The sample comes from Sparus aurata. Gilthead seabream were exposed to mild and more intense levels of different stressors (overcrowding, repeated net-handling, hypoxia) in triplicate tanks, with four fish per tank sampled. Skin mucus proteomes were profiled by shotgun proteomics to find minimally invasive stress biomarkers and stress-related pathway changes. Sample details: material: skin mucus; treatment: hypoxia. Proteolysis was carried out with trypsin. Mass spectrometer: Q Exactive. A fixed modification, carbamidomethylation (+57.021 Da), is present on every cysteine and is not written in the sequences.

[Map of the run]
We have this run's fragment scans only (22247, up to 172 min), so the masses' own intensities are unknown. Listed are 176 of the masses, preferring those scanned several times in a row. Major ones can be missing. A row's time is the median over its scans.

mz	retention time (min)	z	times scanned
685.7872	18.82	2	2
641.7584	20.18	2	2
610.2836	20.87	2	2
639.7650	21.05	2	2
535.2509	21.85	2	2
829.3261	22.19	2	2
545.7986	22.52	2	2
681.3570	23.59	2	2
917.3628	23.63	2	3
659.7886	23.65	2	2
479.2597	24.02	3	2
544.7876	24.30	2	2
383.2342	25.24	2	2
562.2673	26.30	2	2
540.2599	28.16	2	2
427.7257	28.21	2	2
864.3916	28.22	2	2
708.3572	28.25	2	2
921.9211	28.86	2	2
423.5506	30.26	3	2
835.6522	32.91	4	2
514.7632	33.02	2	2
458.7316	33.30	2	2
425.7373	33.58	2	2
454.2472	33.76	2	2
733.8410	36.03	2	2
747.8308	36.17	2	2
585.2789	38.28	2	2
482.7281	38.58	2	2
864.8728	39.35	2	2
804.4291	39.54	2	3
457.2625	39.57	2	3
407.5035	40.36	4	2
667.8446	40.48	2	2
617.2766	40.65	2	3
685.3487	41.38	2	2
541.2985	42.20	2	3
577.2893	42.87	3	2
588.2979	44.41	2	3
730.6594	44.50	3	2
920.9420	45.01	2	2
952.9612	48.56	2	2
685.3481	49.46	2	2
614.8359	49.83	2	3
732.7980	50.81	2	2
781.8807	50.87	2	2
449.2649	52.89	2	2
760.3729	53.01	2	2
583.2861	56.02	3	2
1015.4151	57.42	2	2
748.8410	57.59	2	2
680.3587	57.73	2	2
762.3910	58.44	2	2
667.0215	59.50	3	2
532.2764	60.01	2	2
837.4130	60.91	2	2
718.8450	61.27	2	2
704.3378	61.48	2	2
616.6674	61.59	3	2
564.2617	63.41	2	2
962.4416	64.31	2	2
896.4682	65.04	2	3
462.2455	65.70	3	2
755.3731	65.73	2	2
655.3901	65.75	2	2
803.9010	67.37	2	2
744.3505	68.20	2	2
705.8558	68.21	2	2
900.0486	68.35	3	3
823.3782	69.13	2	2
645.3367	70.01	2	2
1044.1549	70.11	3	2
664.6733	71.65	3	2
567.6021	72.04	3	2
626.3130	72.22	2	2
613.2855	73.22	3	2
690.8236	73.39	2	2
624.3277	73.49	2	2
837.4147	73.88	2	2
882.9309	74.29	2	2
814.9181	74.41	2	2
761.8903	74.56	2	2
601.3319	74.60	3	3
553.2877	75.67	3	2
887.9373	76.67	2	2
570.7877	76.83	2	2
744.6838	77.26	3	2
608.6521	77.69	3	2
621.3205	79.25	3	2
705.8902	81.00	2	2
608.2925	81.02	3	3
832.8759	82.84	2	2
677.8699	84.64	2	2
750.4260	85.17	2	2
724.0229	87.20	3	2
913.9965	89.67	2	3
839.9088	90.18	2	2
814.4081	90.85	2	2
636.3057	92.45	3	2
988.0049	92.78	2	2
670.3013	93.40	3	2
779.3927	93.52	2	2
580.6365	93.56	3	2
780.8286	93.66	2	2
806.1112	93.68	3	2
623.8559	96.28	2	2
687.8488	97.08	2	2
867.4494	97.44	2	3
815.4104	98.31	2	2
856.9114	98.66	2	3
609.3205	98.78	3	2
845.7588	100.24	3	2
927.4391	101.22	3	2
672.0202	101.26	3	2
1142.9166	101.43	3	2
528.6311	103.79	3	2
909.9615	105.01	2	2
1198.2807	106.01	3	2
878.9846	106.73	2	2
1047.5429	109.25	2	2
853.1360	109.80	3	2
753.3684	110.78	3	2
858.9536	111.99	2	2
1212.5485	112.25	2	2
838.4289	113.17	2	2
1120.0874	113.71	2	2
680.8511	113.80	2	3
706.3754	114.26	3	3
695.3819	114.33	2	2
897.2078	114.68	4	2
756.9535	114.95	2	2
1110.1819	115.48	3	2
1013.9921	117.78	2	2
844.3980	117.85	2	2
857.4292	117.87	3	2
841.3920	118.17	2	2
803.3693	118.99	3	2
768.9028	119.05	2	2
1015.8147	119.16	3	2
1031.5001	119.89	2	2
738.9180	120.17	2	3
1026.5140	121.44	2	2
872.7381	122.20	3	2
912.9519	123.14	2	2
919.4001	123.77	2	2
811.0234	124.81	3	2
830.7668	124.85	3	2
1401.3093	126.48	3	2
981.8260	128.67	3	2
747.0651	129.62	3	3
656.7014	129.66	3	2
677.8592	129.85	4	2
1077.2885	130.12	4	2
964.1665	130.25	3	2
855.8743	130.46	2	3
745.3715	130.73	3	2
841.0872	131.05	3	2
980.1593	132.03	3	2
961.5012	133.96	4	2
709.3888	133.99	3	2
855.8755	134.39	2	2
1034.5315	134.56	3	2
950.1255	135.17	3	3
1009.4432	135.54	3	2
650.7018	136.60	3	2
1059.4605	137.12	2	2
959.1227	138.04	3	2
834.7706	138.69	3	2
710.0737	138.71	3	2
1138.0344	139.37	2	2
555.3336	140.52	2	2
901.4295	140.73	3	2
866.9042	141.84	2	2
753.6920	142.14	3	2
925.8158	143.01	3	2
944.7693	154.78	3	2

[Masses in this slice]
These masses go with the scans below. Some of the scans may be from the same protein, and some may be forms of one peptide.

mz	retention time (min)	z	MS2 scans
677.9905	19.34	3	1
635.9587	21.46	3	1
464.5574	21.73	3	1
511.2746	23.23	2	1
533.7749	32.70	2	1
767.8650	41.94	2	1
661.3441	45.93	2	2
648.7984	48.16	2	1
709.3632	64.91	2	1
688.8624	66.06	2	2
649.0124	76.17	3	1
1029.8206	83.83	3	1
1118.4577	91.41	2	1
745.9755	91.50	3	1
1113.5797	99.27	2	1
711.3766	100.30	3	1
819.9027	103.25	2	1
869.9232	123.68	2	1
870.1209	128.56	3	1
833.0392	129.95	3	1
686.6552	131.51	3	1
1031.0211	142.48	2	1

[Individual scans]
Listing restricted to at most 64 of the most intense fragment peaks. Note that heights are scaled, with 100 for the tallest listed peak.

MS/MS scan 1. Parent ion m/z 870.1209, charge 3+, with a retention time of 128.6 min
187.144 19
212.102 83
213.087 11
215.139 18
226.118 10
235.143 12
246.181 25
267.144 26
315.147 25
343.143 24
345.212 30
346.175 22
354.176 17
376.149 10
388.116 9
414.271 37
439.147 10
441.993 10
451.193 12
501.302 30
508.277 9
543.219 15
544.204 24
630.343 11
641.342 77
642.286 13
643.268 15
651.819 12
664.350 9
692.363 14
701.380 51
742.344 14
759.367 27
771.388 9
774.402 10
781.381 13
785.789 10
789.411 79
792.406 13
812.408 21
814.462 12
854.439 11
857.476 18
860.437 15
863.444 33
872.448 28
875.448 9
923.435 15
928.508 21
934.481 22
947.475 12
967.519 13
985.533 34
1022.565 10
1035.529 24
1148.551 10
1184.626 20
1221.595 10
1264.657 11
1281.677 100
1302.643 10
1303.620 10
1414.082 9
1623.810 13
Matches:
  QGPYDVVLLPGGMPGAQNLAESPAVK, 90%
What each peak is: 212.102 (int(PGG)) | 226.118 (int(PGA)) | 246.181 (y2) | 343.143 (int(PGGM)) | 354.176 (int(PGAQ)) | 376.149 (int(PYD)) | 414.271 (y4) | 501.302 (y5) | 543.219 (b5-H2O) | 544.204 (b5-NH3) | 630.343 (y6) | 641.342 (y13^2) | 642.286 (b6-H2O) | 643.268 (b6-NH3) | 701.380 (y7) | 742.344 (b7-NH3) | 759.367 (b7) | 812.408 (y17^2) | 814.462 (y8) | 854.439 (b8-H2O) | 860.437 (y18-NH3^2) | 872.448 (b8) | 928.508 (y9) | 967.519 (b9-H2O) | 985.533 (b9) | 1184.626 (y12) | 1264.657 (y13-NH3) | 1281.677 (y13) | 1623.810 (y17)
Looks chimeric with: LSYVALDFEQEM[Oxidation]QTAAQSSTLEK, 3+, precursor 869.08. Ions: 664.350 (y6) | 792.406 (y7) | 863.444 (y8) | 934.481 (y9) | 1035.529 (y10)

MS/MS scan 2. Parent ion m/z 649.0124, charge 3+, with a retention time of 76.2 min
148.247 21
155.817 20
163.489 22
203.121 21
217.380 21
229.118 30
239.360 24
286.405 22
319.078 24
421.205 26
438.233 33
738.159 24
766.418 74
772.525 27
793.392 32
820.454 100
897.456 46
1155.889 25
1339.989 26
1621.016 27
Matches:
  VNGRPLEMVEPATLQYK, 90%
What each peak is: 229.118 (int(VE)) | 421.205 (y3-NH3) | 438.233 (y3) | 766.418 (b7) | 820.454 (y7) | 897.456 (b8)

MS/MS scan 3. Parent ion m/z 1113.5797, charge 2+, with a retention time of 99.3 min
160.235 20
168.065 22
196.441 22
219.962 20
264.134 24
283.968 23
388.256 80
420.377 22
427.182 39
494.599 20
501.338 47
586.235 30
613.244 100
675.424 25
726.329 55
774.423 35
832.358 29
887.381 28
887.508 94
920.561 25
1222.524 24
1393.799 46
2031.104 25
Matches: no peptide assigned

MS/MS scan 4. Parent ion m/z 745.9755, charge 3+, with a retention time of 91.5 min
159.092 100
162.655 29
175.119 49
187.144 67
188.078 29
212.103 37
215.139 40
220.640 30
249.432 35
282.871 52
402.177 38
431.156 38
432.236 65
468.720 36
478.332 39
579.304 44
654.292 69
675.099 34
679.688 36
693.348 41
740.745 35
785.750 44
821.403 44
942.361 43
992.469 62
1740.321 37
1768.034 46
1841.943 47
Matches:
  AGDWECPNPGCGNQNFAWR, 90%
What each peak is: 159.092 (imm W) | 175.119 (y1) | 431.156 (int(DWE)) | 432.236 (y3) | 579.304 (y4) | 693.348 (y5) | 821.403 (y6) | 992.469 (y8)

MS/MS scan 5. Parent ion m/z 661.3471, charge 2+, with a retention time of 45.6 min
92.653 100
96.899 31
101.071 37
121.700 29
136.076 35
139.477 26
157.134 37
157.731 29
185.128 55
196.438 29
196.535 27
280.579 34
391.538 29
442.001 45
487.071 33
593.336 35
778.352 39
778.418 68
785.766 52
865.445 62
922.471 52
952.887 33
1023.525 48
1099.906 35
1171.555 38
Matches:
  LANTGSGQSFLAR, 99%
What each peak is: 101.071 (imm Q) | 157.134 (a2) | 185.128 (b2) | 593.336 (y5) | 778.418 (y7) | 865.445 (y8) | 922.471 (y9) | 1023.525 (y10)

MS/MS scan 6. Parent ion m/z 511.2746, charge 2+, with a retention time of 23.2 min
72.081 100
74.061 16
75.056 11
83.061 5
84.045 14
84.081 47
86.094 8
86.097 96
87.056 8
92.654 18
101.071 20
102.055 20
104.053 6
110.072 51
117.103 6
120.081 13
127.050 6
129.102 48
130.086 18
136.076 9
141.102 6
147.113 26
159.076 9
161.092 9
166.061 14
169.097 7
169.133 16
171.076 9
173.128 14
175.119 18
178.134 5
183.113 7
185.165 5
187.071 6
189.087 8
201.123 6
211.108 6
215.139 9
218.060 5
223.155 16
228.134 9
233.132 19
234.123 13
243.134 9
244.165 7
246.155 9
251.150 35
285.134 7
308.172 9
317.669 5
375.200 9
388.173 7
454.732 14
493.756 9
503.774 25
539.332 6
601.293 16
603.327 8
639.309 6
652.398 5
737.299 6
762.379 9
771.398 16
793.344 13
Matches:
  LHGLPEEAR, 99%
What each peak is: 84.045 (imm E-H2O) | 86.097 (imm L/I) | 102.055 (imm E) | 110.072 (imm H) | 175.119 (y1) | 223.155 (a2) | 246.155 (y2) | 251.150 (b2) | 308.172 (b3) | 375.200 (y3) | 454.732 (y8^2) | 601.293 (y5) | 771.398 (y7)

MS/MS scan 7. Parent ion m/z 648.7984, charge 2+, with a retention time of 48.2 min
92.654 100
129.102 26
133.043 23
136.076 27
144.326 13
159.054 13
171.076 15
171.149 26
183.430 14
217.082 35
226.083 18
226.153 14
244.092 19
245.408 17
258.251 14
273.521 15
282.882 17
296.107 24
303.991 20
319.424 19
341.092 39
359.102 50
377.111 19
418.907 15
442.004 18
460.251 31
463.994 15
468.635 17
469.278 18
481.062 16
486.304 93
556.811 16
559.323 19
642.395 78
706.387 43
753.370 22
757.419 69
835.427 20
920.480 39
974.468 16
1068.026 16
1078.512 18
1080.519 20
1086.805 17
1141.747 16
Matches:
  ESCYDGVPITR, 99%
What each peak is: 133.043 (imm C(cam)) | 136.076 (imm Y) | 217.082 (b2) | 359.102 (b3-H2O) | 377.111 (b3) | 469.278 (y4-NH3) | 486.304 (y4) | 642.395 (y6) | 757.419 (y7) | 920.480 (y8) | 1080.519 (y9)

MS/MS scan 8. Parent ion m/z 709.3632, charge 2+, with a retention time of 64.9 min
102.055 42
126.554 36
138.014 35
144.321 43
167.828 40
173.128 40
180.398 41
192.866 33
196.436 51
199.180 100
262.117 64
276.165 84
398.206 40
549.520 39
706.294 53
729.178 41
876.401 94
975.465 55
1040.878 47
Matches:
  ILESVGIEADDTR, 90%
What each peak is: 102.055 (imm E) | 199.180 (a2) | 276.165 (y2) | 706.294 (y6) | 876.401 (y8) | 975.465 (y9)

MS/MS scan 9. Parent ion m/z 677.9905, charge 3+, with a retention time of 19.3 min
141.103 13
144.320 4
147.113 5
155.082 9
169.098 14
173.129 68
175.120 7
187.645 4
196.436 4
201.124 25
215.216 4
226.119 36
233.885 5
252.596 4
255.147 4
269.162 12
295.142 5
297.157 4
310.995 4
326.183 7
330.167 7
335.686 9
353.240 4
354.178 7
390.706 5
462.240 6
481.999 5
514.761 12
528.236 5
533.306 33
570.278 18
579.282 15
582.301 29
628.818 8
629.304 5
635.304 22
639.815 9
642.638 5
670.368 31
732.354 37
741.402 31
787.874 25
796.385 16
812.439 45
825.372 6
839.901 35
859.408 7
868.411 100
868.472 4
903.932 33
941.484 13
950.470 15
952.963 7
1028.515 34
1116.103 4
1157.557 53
Matches:
  AGPAGSQGQDGRP[Oxidation]GPP[Oxidation]GPSGPR, 35%
  anything else, 65%
What each peak is: 175.120 (y1) | 226.119 (b3) | 255.147 (y2-NH3) | 269.162 (a4) | 297.157 (b4) | 326.183 (a5) | 354.178 (b5) | 390.706 (y8^2) | 582.301 (y12^2) | 635.304 (y20^3) | 639.815 (y13^2) | 732.354 (y15^2) | 787.874 (y16-NH3^2) | 796.385 (y16^2) | 839.901 (y17^2) | 859.408 (y18-H2O^2) | 868.411 (y18^2) | 903.932 (y19^2) | 950.470 (y10)

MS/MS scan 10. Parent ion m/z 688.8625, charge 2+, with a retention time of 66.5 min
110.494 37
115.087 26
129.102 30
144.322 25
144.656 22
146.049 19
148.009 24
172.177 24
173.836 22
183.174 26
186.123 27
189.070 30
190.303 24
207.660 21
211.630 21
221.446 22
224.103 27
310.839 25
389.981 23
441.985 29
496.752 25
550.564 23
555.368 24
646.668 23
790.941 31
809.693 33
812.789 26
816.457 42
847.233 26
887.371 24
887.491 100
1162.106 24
Matches:
  MGTTVATNALLER, 70%
  anything else, 30%
What each peak is: 189.070 (b2) | 816.457 (y7) | 887.491 (y8)

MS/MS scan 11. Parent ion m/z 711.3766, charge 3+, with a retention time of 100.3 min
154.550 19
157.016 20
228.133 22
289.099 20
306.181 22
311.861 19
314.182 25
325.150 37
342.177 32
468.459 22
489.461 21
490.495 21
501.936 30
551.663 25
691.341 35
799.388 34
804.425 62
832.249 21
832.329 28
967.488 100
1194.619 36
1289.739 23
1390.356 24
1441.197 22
Matches:
  LNNIIDEM[Oxidation]KQILTPM[Oxidation]AQK, 60%
  anything else, 40%
What each peak is: 228.133 (b2) | 314.182 (a3) | 325.150 (b3-NH3) | 342.177 (b3) | 691.341 (y6) | 804.425 (y7)

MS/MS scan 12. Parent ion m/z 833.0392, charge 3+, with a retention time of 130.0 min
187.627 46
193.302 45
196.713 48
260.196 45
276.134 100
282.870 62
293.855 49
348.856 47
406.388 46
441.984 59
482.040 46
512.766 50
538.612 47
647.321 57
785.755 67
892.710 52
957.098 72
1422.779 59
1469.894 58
Matches:
  FQQDDAHIFCTMDQIEEEIK, 60%
  anything else, 40%
What each peak is: 260.196 (y2) | 276.134 (b2) | 647.321 (y5)

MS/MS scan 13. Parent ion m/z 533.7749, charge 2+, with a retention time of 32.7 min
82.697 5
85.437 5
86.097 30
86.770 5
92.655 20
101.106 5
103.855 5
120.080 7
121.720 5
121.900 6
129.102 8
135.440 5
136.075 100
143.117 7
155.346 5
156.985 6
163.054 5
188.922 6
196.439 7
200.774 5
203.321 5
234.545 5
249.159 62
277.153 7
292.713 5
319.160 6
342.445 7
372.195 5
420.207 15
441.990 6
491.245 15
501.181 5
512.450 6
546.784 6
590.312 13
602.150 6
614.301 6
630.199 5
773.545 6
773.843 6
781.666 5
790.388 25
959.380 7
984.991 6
Matches:
  YLAEVATGDK, 99%
What each peak is: 86.097 (imm L/I) | 101.106 (imm K) | 129.102 (y1-H2O) | 136.075 (imm Y) | 249.159 (a2) | 277.153 (b2) | 319.160 (y3) | 420.207 (y4) | 491.245 (y5) | 590.312 (y6) | 790.388 (y8)

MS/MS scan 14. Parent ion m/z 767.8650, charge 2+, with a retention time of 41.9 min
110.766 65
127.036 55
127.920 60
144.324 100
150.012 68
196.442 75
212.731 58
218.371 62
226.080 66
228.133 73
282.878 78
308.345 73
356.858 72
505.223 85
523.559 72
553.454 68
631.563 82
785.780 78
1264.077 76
Matches:
  LNSSSEELGLNDEK, 60%
  anything else, 40%
What each peak is: 228.133 (b2) | 505.223 (y4)

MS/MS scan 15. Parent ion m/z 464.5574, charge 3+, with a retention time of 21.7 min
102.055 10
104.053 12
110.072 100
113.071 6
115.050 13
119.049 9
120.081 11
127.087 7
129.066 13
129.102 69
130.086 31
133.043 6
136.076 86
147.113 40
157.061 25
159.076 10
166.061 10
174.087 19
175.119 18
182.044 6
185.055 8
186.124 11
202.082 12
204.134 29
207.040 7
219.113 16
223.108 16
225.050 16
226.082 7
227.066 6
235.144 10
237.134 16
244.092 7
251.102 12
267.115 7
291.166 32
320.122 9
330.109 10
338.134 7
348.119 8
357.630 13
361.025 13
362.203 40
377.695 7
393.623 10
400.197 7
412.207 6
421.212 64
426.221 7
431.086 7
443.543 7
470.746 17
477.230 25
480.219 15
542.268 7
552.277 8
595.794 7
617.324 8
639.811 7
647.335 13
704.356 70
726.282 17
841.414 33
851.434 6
Matches:
  NSSYVHGGLDASGK, 99%
What each peak is: 110.072 (imm H) | 115.050 (int(GG)) | 129.102 (y1-H2O) | 130.086 (y1-NH3) | 136.076 (imm Y) | 147.113 (y1) | 159.076 (int(AS)) | 174.087 (a2) | 185.055 (b2-NH3) | 186.124 (y2-H2O) | 202.082 (b2) | 204.134 (y2) | 223.108 (int(SY-CO)) | 237.134 (int(VH)) | 251.102 (int(SY)) | 291.166 (y3) | 320.122 (int(SSY-H2O)) | 338.134 (int(SSY)) | 362.203 (y4) | 400.197 (int(YVH)) | 412.207 (y9-H2O^2) | 421.212 (y9^2) | 470.746 (y10^2) | 477.230 (y5) | 552.277 (y11^2) | 595.794 (y12^2) | 647.335 (y7) | 704.356 (y8) | 841.414 (y9)

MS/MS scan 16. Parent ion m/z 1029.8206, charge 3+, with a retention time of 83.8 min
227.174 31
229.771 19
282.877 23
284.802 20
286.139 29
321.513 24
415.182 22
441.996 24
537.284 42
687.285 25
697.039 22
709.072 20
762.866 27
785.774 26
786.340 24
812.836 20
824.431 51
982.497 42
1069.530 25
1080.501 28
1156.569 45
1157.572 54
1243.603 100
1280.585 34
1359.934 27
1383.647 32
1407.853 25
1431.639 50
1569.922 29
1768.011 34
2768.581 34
Matches: no reliable match

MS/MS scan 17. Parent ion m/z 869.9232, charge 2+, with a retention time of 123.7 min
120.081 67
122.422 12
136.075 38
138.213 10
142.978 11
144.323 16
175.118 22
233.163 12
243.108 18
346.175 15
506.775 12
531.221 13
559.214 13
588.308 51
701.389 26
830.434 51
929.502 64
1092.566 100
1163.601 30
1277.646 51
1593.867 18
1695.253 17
Matches:
  DAFQNAYVELGGLGER, 99%
What each peak is: 120.081 (imm F) | 136.075 (imm Y) | 175.118 (y1) | 243.108 (int(QN)) | 559.214 (b5-NH3) | 588.308 (y6) | 701.389 (y7) | 830.434 (y8) | 929.502 (y9) | 1092.566 (y10) | 1163.601 (y11) | 1277.646 (y12)

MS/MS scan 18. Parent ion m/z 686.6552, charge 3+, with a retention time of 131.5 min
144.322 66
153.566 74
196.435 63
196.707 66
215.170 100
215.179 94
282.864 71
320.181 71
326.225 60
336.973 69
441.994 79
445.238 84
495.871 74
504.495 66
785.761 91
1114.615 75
Matches:
  HTLIHTGEKPFSCGECGK, 60%
  anything else, 40%
What each peak is: 445.238 (b8^2) | 1114.615 (b10)

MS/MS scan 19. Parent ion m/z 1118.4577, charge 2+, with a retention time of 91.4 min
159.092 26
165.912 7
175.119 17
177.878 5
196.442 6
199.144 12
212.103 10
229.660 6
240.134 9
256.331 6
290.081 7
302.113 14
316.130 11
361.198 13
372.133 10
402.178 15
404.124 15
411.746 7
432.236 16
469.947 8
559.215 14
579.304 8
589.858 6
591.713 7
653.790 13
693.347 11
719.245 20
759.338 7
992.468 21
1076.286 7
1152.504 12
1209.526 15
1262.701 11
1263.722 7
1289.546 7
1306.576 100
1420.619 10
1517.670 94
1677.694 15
The same neutral mass as scan 4, in a different charge state and at about the same time. The peaks in common include that scan's y1, y3, y4, y5 and y8.
Matches:
  AGDWECPNPGCGNQNFAWR, 99%
What each peak is: 159.092 (imm W) | 175.119 (y1) | 212.103 (int(PN)) | 290.081 (int(EC)) | 302.113 (int(DW)) | 316.130 (int(WE)) | 361.198 (y2) | 372.133 (int(CPN)) | 432.236 (y3) | 559.215 (b5) | 579.304 (y4) | 653.790 (y11^2) | 693.347 (y5) | 719.245 (b6) | 759.338 (y13^2) | 992.468 (y8) | 1152.504 (y9) | 1209.526 (y10) | 1289.546 (y11-NH3) | 1306.576 (y11) | 1420.619 (y12) | 1517.670 (y13) | 1677.694 (y14)

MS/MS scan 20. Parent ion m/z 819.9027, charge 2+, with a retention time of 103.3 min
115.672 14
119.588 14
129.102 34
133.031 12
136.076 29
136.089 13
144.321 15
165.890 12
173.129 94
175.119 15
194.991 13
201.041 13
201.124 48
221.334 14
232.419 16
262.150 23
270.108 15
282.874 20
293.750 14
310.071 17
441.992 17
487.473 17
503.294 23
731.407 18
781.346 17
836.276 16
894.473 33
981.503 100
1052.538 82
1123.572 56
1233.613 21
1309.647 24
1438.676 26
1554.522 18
Matches:
  TVEGEAASYLDQISR, 99%
What each peak is: 136.076 (imm Y) | 173.129 (a2) | 175.119 (y1) | 201.124 (b2) | 262.150 (y2) | 503.294 (y4) | 731.407 (y6) | 894.473 (y7) | 981.503 (y8) | 1052.538 (y9) | 1123.572 (y10) | 1309.647 (y12) | 1438.676 (y13)

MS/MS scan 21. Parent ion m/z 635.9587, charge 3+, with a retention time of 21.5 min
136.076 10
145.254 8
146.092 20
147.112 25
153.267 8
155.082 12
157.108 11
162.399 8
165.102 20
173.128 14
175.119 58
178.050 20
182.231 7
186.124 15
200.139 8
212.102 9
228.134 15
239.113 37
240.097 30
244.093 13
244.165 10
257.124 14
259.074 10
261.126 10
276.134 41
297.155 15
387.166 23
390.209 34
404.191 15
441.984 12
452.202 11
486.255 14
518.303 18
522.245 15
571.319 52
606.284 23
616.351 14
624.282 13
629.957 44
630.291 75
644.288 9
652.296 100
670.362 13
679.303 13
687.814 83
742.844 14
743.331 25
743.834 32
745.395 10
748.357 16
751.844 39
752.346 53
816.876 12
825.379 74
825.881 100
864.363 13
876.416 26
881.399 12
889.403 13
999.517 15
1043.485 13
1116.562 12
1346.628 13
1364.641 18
Matches:
  QQFQAPARDEESESQR, 99%
What each peak is: 157.108 (y1-H2O) | 175.119 (y1) | 239.113 (b2-H2O) | 240.097 (b2-NH3) | 257.124 (b2) | 276.134 (int(QF)) | 297.155 (int(QAP)) | 387.166 (b3-NH3) | 390.209 (y3) | 404.191 (b3) | 606.284 (y5) | 629.957 (p-H2O^3) | 630.291 (p-H2O^3 iso1) | 652.296 (y11^2) | 679.303 (y12-NH3^2) | 687.814 (y12^2) | 742.844 (y13-H2O^2) | 743.331 (y13-NH3^2) | 743.834 (y13-NH3^2 iso1) | 751.844 (y13^2) | 752.346 (y13^2 iso1) | 825.379 (y14^2) | 825.881 (y14^2 iso1) | 864.363 (y7) | 889.403 (y15^2)

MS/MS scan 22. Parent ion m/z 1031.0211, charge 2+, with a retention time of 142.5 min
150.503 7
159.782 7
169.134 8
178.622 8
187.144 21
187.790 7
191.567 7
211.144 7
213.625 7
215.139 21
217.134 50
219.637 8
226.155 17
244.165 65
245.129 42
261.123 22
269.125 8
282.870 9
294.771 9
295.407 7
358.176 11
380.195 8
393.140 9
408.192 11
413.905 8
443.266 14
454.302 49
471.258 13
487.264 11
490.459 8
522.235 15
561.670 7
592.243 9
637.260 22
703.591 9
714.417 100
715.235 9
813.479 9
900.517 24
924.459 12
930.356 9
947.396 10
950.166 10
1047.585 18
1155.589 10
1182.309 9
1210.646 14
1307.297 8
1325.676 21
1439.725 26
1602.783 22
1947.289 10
Matches:
  TLPFYNDYFSVPYPLPK, 99%
What each peak is: 187.144 (a2) | 211.144 (int(LP)) | 215.139 (b2) | 217.134 (int(PF-CO)) | 226.155 (y2-H2O) | 244.165 (y2) | 245.129 (int(PF)) | 261.123 (int(PY)) | 358.176 (int(PYP)) | 393.140 (int(YND)) | 408.192 (int(PFY)) | 454.302 (y4) | 471.258 (int(PYPL)) | 522.235 (int(PFYN)) | 637.260 (int(PFYND)) | 714.417 (y6) | 813.479 (y7) | 900.517 (y8) | 1047.585 (y9) | 1210.646 (y10) | 1325.676 (y11) | 1439.725 (y12) | 1602.783 (y13)

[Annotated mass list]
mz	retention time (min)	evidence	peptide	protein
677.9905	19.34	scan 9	AGPAGSQGQDGRP[Oxidation]GPP[Oxidation]GPSGPR (only a guess)	COL1A1, if the peptide is right
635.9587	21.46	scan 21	QQFQAPARDEESESQR	ppp1r12c
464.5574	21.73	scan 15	NSSYVHGGLDASGK	G3BP2
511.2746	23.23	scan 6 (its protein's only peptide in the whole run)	LHGLPEEAR	APAF1 (rests on one peptide)
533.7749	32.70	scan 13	YLAEVATGDK	Tyrosine 3-monooxygenase/tryptophan 5-monooxygenase activation protein, beta polypeptide like (A0A671V5M6)
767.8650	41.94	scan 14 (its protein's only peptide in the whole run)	LNSSSEELGLNDEK (uncertain)	MAP4K5, if the peptide is right (rests on one peptide)
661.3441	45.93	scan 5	LANTGSGQSFLAR	HOOK3
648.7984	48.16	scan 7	ESCYDGVPITR	CORO2A
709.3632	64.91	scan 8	ILESVGIEADDTR	Large ribosomal subunit protein P2 (A0A671TSZ7)
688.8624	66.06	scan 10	MGTTVATNALLER (uncertain)	OPLAH, if the peptide is right
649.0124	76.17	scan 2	VNGRPLEMVEPATLQYK	RPS16
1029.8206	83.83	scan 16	not assigned	-
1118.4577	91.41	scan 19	AGDWECPNPGCGNQNFAWR	ewsr1b
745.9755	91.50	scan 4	AGDWECPNPGCGNQNFAWR	ewsr1b
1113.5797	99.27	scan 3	not assigned	-
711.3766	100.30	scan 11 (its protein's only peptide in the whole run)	LNNIIDEM[Oxidation]KQILTPM[Oxidation]AQK (uncertain)	PUM3, if the peptide is right (rests on one peptide)
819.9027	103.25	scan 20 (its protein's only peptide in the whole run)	TVEGEAASYLDQISR	PSME3 (rests on one peptide)
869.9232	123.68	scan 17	DAFQNAYVELGGLGER	ATP1A1
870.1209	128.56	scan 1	QGPYDVVLLPGGMPGAQNLAESPAVK	PARK7
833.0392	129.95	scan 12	FQQDDAHIFCTMDQIEEEIK (uncertain)	TARS1, if the peptide is right
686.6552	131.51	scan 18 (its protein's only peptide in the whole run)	HTLIHTGEKPFSCGECGK (uncertain)	C2H2-type domain-containing protein (A0A671U9F3), if the peptide is right (rests on one peptide)
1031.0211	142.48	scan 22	TLPFYNDYFSVPYPLPK	NPEPPS